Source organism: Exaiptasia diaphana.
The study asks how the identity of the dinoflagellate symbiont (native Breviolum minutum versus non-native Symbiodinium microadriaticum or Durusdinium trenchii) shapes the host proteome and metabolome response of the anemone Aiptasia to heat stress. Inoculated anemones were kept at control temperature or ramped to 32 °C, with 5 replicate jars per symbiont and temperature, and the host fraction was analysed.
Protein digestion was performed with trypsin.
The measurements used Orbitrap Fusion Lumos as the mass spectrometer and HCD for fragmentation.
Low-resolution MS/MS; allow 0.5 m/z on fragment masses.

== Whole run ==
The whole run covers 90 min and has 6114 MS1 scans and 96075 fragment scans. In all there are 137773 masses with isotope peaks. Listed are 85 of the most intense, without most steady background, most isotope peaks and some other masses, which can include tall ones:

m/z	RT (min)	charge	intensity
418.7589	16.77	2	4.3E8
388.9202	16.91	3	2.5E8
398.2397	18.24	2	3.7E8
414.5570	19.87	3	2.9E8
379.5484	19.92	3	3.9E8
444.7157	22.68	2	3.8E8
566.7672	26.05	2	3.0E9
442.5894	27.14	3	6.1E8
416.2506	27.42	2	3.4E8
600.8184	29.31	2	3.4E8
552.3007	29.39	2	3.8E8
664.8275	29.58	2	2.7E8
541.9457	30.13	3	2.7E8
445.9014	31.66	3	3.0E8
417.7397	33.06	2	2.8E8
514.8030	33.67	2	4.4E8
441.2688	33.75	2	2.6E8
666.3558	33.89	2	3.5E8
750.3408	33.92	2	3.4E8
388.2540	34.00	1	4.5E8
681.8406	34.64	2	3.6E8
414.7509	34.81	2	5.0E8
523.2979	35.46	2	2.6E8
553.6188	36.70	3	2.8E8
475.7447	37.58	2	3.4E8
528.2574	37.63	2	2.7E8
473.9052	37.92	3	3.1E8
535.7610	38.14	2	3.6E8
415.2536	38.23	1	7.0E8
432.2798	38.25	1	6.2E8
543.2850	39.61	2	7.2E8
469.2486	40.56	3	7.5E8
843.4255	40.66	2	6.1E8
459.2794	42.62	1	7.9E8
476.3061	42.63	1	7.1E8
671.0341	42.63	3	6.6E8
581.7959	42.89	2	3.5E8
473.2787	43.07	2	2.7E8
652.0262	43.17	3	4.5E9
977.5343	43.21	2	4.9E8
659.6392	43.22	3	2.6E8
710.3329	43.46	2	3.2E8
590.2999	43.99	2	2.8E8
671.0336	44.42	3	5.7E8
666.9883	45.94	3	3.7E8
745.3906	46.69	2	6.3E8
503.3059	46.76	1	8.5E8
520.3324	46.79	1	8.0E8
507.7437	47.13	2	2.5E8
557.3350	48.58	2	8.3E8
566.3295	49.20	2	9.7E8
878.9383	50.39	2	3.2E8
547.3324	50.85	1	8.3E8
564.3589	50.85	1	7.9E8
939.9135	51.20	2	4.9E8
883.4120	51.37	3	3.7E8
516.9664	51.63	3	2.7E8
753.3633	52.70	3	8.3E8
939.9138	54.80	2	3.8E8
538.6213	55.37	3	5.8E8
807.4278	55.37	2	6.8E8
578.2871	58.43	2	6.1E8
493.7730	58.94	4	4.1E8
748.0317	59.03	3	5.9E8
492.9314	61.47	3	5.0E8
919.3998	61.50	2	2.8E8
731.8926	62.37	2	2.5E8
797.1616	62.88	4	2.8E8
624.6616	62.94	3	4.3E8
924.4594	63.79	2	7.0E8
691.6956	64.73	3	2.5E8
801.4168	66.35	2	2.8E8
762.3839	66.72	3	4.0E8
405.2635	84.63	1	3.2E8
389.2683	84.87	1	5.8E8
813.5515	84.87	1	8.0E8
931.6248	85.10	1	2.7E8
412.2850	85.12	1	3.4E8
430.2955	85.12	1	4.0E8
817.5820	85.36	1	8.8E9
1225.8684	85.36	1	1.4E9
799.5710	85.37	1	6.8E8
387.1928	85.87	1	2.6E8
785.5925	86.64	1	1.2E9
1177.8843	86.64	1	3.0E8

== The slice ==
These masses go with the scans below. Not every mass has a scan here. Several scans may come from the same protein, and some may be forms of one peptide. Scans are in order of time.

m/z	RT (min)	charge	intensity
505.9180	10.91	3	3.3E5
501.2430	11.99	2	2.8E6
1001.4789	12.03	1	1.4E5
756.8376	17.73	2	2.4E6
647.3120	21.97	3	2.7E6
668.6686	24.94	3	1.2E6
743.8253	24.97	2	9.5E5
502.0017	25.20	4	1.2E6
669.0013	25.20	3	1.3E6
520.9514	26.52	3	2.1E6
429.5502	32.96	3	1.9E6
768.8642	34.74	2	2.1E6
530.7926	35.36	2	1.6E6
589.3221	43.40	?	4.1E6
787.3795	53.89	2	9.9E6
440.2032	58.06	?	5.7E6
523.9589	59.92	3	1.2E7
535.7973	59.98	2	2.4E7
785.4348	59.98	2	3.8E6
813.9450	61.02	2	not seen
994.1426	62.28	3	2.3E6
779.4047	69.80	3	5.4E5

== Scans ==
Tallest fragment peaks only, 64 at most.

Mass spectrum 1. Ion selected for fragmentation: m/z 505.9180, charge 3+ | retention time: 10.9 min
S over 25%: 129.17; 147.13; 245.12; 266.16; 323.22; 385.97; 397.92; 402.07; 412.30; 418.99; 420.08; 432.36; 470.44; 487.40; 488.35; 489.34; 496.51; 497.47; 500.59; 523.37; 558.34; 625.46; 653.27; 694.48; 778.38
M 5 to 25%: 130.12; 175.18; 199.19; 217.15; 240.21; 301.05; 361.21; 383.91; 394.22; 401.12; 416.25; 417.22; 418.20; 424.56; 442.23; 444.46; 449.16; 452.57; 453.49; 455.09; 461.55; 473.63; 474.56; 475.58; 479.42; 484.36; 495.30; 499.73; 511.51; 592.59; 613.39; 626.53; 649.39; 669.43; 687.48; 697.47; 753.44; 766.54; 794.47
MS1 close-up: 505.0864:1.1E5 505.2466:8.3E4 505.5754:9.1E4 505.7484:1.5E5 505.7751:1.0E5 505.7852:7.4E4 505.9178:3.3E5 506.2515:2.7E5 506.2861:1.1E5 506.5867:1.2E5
Annotation: 129.17 [y1-H2O], 625.46 [y5], 412.30 [y3], 694.48 [y11++], 245.12 [b4++], 147.13 [y1], 778.38 [b6], 626.53 [y5 M+1], 511.51 [y4], 649.39 [b5]
Matches:
1. KC[Carbamidomethyl]EAC[Carbamidomethyl]EINVHKK, probability 0.99
Source protein: Protein kinase C (A0A913XDW4)

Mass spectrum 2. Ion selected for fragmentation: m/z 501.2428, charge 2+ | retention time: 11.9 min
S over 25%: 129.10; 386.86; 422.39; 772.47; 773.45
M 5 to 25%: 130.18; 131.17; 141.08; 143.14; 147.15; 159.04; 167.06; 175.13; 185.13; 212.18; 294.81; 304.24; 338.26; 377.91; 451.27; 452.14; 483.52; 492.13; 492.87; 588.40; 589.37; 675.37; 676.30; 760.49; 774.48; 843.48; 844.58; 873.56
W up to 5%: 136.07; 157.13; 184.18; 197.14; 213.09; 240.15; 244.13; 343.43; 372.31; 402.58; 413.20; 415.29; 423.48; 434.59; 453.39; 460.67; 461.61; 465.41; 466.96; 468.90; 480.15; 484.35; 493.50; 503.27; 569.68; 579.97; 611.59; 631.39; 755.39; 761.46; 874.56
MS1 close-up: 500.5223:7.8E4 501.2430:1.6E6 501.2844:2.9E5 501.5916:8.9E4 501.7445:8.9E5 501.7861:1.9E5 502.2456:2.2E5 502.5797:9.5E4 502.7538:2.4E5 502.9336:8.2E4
Annotation: 386.86 [y6++], 772.47 [y6], 422.39 [y7++], 773.45 [y6 M+1], 294.81 [y4++], 675.37 [y5], 212.18 [b3-H2O], 141.08 [b2-H2O], 492.13 [parent-H2O++], 588.40 [y4], 175.13 [y1], 451.27 [y3], 843.48 [y7], 676.30 [y5 M+1], 338.26 [y5++], 159.04 [b2], 377.91 [y6-H2O++], 844.58 [y7 M+1], 304.24 [y2], 589.37 [y4 M+1], 755.39 [y6-NH3], 157.13 [y1-H2O]
Matches:
1. GTAPSHFER, probability 0.98
Source protein: 40S ribosomal protein S19 (A0A913XPC1)

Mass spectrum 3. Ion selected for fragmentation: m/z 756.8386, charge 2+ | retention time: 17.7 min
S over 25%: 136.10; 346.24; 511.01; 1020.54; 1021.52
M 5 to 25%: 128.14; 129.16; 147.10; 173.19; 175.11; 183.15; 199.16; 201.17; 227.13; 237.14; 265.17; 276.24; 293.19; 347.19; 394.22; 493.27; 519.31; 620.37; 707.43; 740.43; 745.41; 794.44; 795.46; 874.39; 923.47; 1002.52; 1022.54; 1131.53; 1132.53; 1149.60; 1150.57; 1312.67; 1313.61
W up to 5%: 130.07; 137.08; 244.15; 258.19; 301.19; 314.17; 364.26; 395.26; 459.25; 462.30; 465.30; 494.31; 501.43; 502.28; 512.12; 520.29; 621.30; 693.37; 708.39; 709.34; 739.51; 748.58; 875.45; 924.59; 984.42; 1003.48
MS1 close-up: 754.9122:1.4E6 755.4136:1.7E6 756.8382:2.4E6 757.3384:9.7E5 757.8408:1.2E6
Annotation: 1020.54 [y10], 1021.52 [y10 M+1], 136.10 [immonium Y], 511.01 [y10++], 346.24 [b3-H2O], 794.44 [y8], 201.17 [b2], 173.19 [a2], 519.31 [y5], 129.16 [y1-H2O], 795.46 [y8 M+1], 923.47 [y9], 620.37 [y6], 1149.60 [y11], 183.15 [b2-H2O], 707.43 [y7], 1131.53 [y11-H2O], 1002.52 [y10-H2O], 1312.67 [y12], 276.24 [y2], 1150.57 [y11 M+1], 493.27 [b4], 147.10 [y1], 708.39 [y7 M+1], 462.30 [y4], 520.29 [y5 M+1], 924.59 [y9 M+1], 465.30 [a4], 258.19 [y2-H2O], 621.30 [y6 M+1], 364.26 [b3]
Matches:
1. VTYEPESSTGGEEK, probability 0.99
Source protein: Protein kinase C (A0A913XDW4)

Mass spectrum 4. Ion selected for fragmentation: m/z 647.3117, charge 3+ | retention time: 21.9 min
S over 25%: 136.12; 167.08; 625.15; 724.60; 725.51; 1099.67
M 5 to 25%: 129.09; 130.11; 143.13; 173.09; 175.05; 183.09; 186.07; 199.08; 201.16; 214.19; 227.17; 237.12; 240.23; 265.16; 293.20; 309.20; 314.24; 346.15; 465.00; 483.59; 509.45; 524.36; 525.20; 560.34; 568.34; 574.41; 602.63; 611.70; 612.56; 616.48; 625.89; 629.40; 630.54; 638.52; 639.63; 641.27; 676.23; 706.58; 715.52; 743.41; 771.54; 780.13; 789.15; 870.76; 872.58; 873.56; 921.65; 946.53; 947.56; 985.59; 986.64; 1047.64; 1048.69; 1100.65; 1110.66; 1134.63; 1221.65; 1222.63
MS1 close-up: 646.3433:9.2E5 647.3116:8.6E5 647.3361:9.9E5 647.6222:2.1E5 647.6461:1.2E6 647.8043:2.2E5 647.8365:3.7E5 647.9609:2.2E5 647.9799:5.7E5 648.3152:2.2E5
Against scan 3, the neutral mass is about 427.25 Da heavier. Shared peaks include scan 3's b2. Shifted by that mass: that scan's y1 to 574.41 (y5 here), y5 to 946.53 (y9 here), y6 to 1047.64 (y10 here), y7 to 1134.63 (y11 here), y8 to 1221.65 (y12 here).
Annotation: 724.60 [y14++], 136.12 [immonium Y], 611.70 [y12++], 483.59 [y14+++], 870.76 [y16++], 676.23 [y13++], 173.09 [a2], 201.16 [b2], 789.15 [y15++], 946.53 [y9], 346.15 [b3-H2O], 1221.65 [y12], 175.05 [y1], 1222.63 [y12 M+1], 947.56 [y9 M+1], 715.52 [y14-H2O++], 574.41 [y5], 1047.64 [y10], 1134.63 [y11], 183.09 [b2-H2O], 524.36 [y10++]
Matches:
1. VTYEPESSTGGEEKGTLR, probability 0.99
Source protein: Protein kinase C (A0A913XDW4)

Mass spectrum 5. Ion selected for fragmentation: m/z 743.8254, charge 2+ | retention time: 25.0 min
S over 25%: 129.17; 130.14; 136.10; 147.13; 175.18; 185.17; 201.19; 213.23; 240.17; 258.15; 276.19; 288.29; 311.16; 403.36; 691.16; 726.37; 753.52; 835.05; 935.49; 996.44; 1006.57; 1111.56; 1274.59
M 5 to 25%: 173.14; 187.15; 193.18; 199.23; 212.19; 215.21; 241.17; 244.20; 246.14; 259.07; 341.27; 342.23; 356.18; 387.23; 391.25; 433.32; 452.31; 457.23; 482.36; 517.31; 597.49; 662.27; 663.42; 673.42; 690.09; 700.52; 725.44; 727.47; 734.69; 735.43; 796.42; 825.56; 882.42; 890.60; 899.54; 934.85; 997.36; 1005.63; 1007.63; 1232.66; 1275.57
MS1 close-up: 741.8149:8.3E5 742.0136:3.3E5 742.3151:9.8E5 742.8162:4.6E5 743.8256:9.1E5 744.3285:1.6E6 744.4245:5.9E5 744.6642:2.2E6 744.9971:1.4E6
Annotation: 185.17 [a2], 136.10 [immonium Y], 1274.59 [y10], 175.18 [y1], 996.44 [y8], 213.23 [b2], 1111.56 [y9], 882.42 [y7], 662.27 [y5], 433.32 [y3], 997.36 [y8 M+1], 1275.57 [y10 M+1], 825.56 [b7 or y6]
Matches:
1. IVYDNGYNDEER, probability 0.99
Source protein: Uncharacterized protein (A0A913WSE2)

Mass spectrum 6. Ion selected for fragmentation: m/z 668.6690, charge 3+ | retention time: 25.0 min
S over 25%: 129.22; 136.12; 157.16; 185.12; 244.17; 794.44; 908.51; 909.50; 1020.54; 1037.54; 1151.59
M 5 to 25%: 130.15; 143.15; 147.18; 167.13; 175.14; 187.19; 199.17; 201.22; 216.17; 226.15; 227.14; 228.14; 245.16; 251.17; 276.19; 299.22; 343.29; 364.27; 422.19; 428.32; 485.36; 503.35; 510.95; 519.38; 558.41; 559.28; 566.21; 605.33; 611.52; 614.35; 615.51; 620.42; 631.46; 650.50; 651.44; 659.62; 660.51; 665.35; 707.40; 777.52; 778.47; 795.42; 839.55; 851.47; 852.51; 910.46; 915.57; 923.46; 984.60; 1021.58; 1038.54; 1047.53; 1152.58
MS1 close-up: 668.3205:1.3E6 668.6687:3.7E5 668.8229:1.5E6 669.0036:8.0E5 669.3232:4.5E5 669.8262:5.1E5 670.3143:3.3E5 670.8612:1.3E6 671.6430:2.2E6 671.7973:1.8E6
Against scan 3, the neutral mass is about 491.32 Da heavier. Shared peaks include that scan's y1, y2, y5, y6, y8, y9, y10 and y10++. Shifted by that mass: that scan's b4 to 984.60 (b8 here).
Annotation: 794.44 [y8], 1020.54 [y10], 129.22 [y1-H2O], 136.12 [immonium Y], 147.18 [y1], 510.95 [y10++], 251.17 [b2], 1021.58 [y10 M+1], 795.42 [y8 M+1], 984.60 [b8], 923.46 [y9], 707.40 [y7 or y13++], 364.27 [b3], 519.38 [y5], 620.42 [y6], 276.19 [y2], 428.32 [b7++]
Matches:
1. IHLKVTYEPESSTGGEEK, probability 0.99
Source protein: Protein kinase C (A0A913XDW4)

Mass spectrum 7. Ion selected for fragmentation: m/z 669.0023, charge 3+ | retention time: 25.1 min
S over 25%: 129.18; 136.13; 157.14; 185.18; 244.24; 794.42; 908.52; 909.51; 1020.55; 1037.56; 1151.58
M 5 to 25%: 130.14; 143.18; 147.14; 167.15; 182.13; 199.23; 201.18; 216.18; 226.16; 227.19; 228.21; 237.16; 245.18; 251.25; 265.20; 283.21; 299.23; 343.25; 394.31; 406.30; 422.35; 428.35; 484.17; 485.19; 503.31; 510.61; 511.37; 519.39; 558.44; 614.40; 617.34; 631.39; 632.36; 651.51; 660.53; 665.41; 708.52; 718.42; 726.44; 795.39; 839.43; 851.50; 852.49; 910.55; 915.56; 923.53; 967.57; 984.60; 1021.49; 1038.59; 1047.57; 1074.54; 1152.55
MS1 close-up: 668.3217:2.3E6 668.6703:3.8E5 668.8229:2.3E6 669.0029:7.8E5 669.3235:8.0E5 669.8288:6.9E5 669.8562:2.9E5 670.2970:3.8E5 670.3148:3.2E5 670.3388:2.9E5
Annotation: 794.42 [y8], 129.18 [y1-H2O], 1020.55 [y10], 136.13 [immonium Y], 147.14 [y1], 1021.49 [y10 M+1], 967.57 [b8-NH3], 251.25 [b2], 923.53 [y9], 519.39 [y5], 428.35 [b7++], 984.60 [b8], 795.39 [y8 M+1]
Matches:
1. IHLKVTYEPESSTGGEEK picked at isotope +1, probability 0.90
Source protein: Protein kinase C (A0A913XDW4)

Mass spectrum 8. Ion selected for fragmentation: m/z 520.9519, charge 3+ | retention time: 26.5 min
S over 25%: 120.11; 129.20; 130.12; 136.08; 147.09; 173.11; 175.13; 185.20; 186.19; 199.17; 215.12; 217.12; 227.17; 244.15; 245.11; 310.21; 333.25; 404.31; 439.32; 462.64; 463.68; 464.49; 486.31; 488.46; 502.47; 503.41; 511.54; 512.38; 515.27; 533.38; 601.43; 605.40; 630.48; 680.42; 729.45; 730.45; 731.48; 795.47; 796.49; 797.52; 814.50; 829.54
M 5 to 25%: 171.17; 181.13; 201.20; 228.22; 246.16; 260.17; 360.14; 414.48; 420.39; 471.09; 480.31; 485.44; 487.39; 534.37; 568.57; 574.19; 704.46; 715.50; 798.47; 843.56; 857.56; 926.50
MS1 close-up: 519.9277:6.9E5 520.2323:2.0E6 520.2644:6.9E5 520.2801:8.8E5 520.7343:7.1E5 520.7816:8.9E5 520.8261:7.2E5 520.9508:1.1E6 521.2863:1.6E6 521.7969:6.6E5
Annotation: none
Matches: unknown

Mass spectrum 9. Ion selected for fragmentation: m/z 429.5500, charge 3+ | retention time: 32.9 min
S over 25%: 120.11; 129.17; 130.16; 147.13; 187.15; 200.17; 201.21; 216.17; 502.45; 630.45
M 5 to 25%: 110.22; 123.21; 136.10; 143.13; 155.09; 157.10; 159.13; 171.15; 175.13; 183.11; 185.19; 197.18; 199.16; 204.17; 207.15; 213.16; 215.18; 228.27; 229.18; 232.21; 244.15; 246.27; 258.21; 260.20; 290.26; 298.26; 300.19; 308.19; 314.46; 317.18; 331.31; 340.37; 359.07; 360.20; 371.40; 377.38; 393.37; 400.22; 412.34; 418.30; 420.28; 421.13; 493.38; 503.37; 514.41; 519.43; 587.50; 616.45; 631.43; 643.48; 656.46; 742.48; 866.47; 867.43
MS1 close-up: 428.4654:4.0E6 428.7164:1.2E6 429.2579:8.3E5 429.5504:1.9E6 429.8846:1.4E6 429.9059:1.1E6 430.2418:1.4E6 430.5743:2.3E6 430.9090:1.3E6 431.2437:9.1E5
Annotation: 129.17 [y1-H2O], 502.45 [y8++], 147.13 [y1], 120.11 [immonium F], 866.47 [y7], 421.13 [b4], 143.13 [a2], 171.15 [b2], 587.50 [y10++], 229.18 [y2-NH3], 246.27 [y2], 867.43 [y7 M+1], 110.22 [immonium H]
Matches:
1. IGLHFDDENVK, probability 0.95
Source protein: Uncharacterized protein (A0A913WSE2)

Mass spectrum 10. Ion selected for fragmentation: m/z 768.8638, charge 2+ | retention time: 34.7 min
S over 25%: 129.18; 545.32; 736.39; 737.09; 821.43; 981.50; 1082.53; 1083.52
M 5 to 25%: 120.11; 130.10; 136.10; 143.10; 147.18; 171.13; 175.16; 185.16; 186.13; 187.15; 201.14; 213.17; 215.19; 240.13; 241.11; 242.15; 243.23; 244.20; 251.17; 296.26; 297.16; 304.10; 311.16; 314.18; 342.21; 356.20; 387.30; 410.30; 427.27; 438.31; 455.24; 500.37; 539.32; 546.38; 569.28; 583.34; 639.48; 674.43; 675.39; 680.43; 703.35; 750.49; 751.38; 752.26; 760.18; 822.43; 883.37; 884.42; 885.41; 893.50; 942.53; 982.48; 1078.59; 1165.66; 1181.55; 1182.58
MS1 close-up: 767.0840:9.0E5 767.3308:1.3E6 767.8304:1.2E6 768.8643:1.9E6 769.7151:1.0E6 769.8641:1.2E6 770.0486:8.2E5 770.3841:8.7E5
Annotation: 1082.53 [y10], 981.50 [y9], 1083.52 [y10 M+1], 821.43 [y8], 545.32 [y6], 674.43 [y7], 175.16 [y1], 1181.55 [y11], 982.48 [y9 M+1], 356.20 [b4], 143.10 [a2], 171.13 [b2], 822.43 [y8 M+1], 120.11 [immonium F], 427.27 [a5], 342.21 [y3-H2O], 242.15 [b3], 438.31 [b5-NH3], 455.24 [b5], 1182.58 [y11 M+1], 675.39 [y7 M+1], 546.38 [y6 M+1], 760.18 [parent-H2O++], 639.48 [y12-H2O++], 539.32 [b6-NH3]
Matches:
1. LGANVTC[Carbamidomethyl]FEGGANAR, probability 0.99
Source protein: Choline/carnitine acyltransferase domain-containing protein (A0A913XFY9)

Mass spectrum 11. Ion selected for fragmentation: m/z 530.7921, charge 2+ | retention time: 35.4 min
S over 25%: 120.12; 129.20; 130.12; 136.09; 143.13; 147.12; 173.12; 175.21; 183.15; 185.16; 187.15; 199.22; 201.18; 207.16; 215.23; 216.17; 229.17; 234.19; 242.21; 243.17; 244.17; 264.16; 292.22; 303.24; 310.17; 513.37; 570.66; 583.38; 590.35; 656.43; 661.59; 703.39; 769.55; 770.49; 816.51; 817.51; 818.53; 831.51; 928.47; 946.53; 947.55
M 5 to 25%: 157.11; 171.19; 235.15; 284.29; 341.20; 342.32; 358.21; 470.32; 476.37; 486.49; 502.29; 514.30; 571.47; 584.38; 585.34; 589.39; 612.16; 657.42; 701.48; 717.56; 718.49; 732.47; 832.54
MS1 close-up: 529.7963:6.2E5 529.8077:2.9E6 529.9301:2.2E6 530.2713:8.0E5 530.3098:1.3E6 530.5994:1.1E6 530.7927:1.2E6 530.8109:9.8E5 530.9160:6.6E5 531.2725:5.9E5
Annotation: 120.12 [immonium F], 129.20 [y1-H2O], 817.51 [b7], 590.35 [b5], 264.16 [a2], 769.55 [y7], 656.43 [y6], 147.12 [y1], 292.22 [b2], 818.53 [b7 M+1], 703.39 [b6], 358.21 [y3], 476.37 [b4], 341.20 [y3-NH3], 585.34 [y5]
Matches:
1. [Carbamidomethyl]-SFIANINPK, probability 0.70
Source protein: Protein kinase C (A0A913XDW4), if the peptide is right

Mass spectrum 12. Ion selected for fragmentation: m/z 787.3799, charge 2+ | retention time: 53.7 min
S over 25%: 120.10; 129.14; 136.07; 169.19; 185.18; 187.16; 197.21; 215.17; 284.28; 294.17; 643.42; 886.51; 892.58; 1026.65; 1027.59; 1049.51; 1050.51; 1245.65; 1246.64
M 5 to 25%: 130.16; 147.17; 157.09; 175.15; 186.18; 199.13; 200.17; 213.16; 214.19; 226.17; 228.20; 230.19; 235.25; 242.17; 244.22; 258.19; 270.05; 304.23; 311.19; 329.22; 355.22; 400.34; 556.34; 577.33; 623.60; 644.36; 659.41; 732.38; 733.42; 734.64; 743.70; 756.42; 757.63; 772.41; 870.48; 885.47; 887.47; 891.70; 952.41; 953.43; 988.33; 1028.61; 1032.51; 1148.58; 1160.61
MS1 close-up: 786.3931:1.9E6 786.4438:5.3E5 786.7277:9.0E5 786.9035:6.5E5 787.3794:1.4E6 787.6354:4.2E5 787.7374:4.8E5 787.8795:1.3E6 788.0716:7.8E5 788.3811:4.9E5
Annotation: 187.16 [a2], 1049.51 [y8], 215.17 [b2], 1245.65 [y10], 129.14 [y1-H2O], 120.10 [immonium F], 294.17 [y2], 1246.64 [y10 M+1], 136.07 [immonium Y], 643.42 [y5], 886.51 [y7], 1050.51 [y8 M+1], 197.21 [b2-H2O], 147.17 [y1], 623.60 [y10++], 329.22 [b3], 311.19 [b3-H2O], 1032.51 [y8-NH3], 772.41 [y6], 887.47 [y7 M+1], 556.34 [y4], 1148.58 [y9], 644.36 [y5 M+1]
Matches:
1. TLNPVYNESFDFK, probability 0.99
Source protein: Protein kinase C (A0A913XDW4)

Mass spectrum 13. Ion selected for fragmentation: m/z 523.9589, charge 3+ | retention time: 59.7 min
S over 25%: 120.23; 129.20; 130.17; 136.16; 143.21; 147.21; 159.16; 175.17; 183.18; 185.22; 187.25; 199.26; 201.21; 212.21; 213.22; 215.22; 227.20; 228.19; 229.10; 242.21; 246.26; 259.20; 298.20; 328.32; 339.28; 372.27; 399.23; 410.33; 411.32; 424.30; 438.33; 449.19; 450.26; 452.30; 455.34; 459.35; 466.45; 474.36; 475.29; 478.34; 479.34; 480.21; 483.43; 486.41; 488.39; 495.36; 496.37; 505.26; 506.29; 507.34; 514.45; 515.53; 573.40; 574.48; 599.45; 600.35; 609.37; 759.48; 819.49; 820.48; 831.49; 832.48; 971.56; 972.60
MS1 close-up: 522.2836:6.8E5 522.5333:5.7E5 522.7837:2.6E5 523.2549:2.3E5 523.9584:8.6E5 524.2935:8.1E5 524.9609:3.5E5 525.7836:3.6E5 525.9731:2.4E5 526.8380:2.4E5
Annotation: 129.20 [y1-H2O], 159.16 [immonium W], 971.56 [y8], 474.36 [y4], 599.45 [b6], 573.40 [y5], 486.41 [y8++], 147.21 [y1], 972.60 [y8 M+1], 372.27 [b4], 759.48 [y6], 259.20 [b3], 600.35 [b6 M+1], 574.48 [y5 M+1], 246.26 [y2]
Matches:
1. SGNLKVPDWVDLVK, probability 0.99
Source protein: 40S ribosomal protein S19 (A0A913XPC1)

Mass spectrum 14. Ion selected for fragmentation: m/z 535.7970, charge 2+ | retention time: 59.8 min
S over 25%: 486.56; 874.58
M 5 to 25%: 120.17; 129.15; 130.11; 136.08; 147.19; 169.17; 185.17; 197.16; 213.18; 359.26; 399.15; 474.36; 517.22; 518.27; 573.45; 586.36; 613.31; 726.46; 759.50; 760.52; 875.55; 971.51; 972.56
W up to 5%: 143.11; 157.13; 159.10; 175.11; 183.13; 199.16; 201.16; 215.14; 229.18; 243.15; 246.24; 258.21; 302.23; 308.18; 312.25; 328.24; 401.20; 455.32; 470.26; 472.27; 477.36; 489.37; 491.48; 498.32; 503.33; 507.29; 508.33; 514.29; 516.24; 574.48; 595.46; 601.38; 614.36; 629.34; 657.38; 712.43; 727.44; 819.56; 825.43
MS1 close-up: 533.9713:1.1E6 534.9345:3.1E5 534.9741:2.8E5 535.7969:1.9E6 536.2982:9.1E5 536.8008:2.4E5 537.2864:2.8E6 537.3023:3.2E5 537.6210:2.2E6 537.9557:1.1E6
Against scan 13, the neutral mass is about 499.28 Da lighter. Recurring here: scan 13's y1, y2, y4, y5, y6, y8 and y8++.
Annotation: 486.56 [y8++], 874.58 [y7], 759.50 [y6], 875.55 [y7 M+1], 971.51 [y8], 147.19 [y1], 760.52 [y6 M+1], 129.15 [y1-H2O], 573.45 [y5], 169.17 [a2], 359.26 [y3], 474.36 [y4], 197.16 [b2], 159.10 [immonium W], 246.24 [y2], 498.32 [b4], 574.48 [y5 M+1], 825.43 [b7], 470.26 [a4], 712.43 [b6], 312.25 [b3]
Matches:
1. VPDWVDLVK, probability 0.99
Source protein: 40S ribosomal protein S19 (A0A913XPC1)

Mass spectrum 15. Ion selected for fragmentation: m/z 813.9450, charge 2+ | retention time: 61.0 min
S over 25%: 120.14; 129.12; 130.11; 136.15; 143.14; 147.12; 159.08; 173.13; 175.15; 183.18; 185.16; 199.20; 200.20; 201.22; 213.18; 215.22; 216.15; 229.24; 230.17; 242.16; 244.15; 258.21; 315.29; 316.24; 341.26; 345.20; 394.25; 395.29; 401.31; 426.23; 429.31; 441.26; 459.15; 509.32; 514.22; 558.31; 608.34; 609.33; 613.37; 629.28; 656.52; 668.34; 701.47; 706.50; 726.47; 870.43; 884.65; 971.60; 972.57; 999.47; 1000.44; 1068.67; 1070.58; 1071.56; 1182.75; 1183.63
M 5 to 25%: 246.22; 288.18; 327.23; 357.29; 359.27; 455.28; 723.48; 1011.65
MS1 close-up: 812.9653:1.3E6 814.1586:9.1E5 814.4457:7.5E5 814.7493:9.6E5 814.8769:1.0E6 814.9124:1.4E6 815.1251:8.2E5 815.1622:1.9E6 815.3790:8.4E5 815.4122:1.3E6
Against scan 13, the neutral mass is about 57.02 Da heavier. Shared peaks include that scan's y1, y2 and y8. Shifted by that mass: scan 13's b3 to 316.24, b4 to 429.31, b6 to 656.52.
Annotation: 129.12 [y1-H2O], 971.60 [y8], 656.52 [b6], 1070.58 [y9], 147.12 [y1], 316.24 [b3], 429.31 [b4], 972.57 [y8 M+1], 341.26 [y3-H2O], 1071.56 [y9 M+1], 159.08 [immonium W], 401.31 [a4], 229.24 [y2-NH3], 246.22 [y2], 359.27 [y3], 288.18 [a3]
Matches:
1. [Carbamidomethyl]-SGNLKVPDWVDLVK, probability 0.75
Source protein: 40S ribosomal protein S19 (A0A913XPC1), if the peptide is right

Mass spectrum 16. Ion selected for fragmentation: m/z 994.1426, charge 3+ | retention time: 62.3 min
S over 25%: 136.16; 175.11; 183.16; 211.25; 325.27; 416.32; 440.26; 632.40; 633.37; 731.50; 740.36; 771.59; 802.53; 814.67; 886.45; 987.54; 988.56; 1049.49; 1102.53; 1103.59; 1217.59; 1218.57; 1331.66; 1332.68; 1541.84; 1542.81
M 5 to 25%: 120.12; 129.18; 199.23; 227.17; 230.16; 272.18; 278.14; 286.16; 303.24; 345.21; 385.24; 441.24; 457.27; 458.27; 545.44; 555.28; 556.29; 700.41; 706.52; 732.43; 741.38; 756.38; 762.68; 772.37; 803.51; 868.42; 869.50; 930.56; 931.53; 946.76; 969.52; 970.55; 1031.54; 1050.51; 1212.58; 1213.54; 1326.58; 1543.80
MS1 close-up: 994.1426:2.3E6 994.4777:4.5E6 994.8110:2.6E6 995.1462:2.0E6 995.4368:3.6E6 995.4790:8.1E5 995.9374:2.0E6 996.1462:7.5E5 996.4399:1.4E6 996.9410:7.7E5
Annotation: 632.40 [y5], 987.54 [y9], 802.53 [y7], 771.59 [y14++], 136.16 [immonium Y], 731.50 [y6], 1331.66 [y12], 1541.84 [y14], 1102.53 [y10], 988.56 [y9 M+1], 633.37 [y5 M+1], 740.36 [b7-NH3], 1049.49 [b9], 1217.59 [y11], 886.45 [b8], 175.11 [y1], 1542.81 [y14 M+1], 416.32 [y3], 1332.68 [y12 M+1], 1103.59 [y10 M+1], 199.23 [a2], 803.51 [y7 M+1], 227.17 [b2], 1212.58 [b10], 930.56 [y8], 732.43 [y6 M+1], 1326.58 [b11], 1213.54 [b10 M+1], 869.50 [b8-NH3], 970.55 [y9-NH3], 1031.54 [b9-H2O], 700.41 [b6], 1050.51 [b9 M+1], 303.24 [y2], 868.42 [b8-H2O], 969.52 [y9-H2O], 545.44 [y4], 741.38 [b7-NH3 M+1]
Matches:
1. LLSQEEGEYYNIPINDDGQAVSELQR, probability 0.99
Source protein: Protein kinase C (A0A913XDW4)

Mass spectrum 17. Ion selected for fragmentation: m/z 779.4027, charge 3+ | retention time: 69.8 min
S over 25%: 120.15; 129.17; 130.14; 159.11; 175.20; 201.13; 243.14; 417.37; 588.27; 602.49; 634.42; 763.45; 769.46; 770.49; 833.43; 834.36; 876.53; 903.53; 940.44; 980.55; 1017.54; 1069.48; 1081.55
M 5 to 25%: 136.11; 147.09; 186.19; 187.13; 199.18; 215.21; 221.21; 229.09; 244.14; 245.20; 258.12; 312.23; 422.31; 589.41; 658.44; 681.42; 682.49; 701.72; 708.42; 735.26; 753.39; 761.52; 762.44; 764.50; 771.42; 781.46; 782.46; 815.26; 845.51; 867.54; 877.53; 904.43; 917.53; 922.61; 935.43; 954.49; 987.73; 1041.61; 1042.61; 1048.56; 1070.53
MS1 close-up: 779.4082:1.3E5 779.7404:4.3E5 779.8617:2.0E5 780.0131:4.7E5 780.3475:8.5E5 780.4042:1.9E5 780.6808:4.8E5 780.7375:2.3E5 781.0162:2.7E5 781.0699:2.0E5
Annotation: none
Matches: no peptide assigned

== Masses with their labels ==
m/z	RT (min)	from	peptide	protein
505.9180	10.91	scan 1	KC[Carbamidomethyl]EAC[Carbamidomethyl]EINVHKK	Protein kinase C (A0A913XDW4)
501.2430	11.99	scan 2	GTAPSHFER	40S ribosomal protein S19 (A0A913XPC1)
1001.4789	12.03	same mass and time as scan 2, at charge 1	GTAPSHFER	40S ribosomal protein S19 (A0A913XPC1)
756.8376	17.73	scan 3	VTYEPESSTGGEEK	Protein kinase C (A0A913XDW4)
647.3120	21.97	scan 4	VTYEPESSTGGEEKGTLR	Protein kinase C (A0A913XDW4)
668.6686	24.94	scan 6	IHLKVTYEPESSTGGEEK	Protein kinase C (A0A913XDW4)
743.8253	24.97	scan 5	IVYDNGYNDEER	Uncharacterized protein (A0A913WSE2)
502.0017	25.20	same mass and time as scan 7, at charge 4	IHLKVTYEPESSTGGEEK picked at isotope +1	Protein kinase C (A0A913XDW4)
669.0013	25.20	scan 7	IHLKVTYEPESSTGGEEK picked at isotope +1	Protein kinase C (A0A913XDW4)
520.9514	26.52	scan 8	not assigned	-
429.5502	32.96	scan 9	IGLHFDDENVK	Uncharacterized protein (A0A913WSE2)
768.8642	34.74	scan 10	LGANVTC[Carbamidomethyl]FEGGANAR	Choline/carnitine acyltransferase domain-containing protein (A0A913XFY9)
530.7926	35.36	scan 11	[Carbamidomethyl]-SFIANINPK (uncertain)	Protein kinase C (A0A913XDW4), if the peptide is right
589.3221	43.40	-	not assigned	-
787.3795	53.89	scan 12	TLNPVYNESFDFK	Protein kinase C (A0A913XDW4)
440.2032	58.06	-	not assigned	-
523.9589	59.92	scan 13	SGNLKVPDWVDLVK	40S ribosomal protein S19 (A0A913XPC1)
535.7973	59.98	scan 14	VPDWVDLVK	40S ribosomal protein S19 (A0A913XPC1)
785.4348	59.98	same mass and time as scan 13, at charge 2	SGNLKVPDWVDLVK	40S ribosomal protein S19 (A0A913XPC1)
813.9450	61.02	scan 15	[Carbamidomethyl]-SGNLKVPDWVDLVK (uncertain)	40S ribosomal protein S19 (A0A913XPC1), if the peptide is right
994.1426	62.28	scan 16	LLSQEEGEYYNIPINDDGQAVSELQR	Protein kinase C (A0A913XDW4)
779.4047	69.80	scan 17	not assigned	-

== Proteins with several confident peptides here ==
- Scans 1, 3, 4, 6, 7, 12 and 16: 6 peptides of Protein kinase C (A0A913XDW4). These scans cover residues 120-131, 151-172, 216-228 and 275-300 of its 671 residues. Scan 11 may belong here too.
- Scans 2, 13 and 14: 3 peptides of 40S ribosomal protein S19 (A0A913XPC1). These scans cover residues 34-47 and 95-103 of its 152 residues. Scan 15 may belong here too.
- Scans 5 and 9: 2 peptides of Uncharacterized protein (A0A913WSE2). These scans cover residues 62-73 and 98-108 of its 363 residues.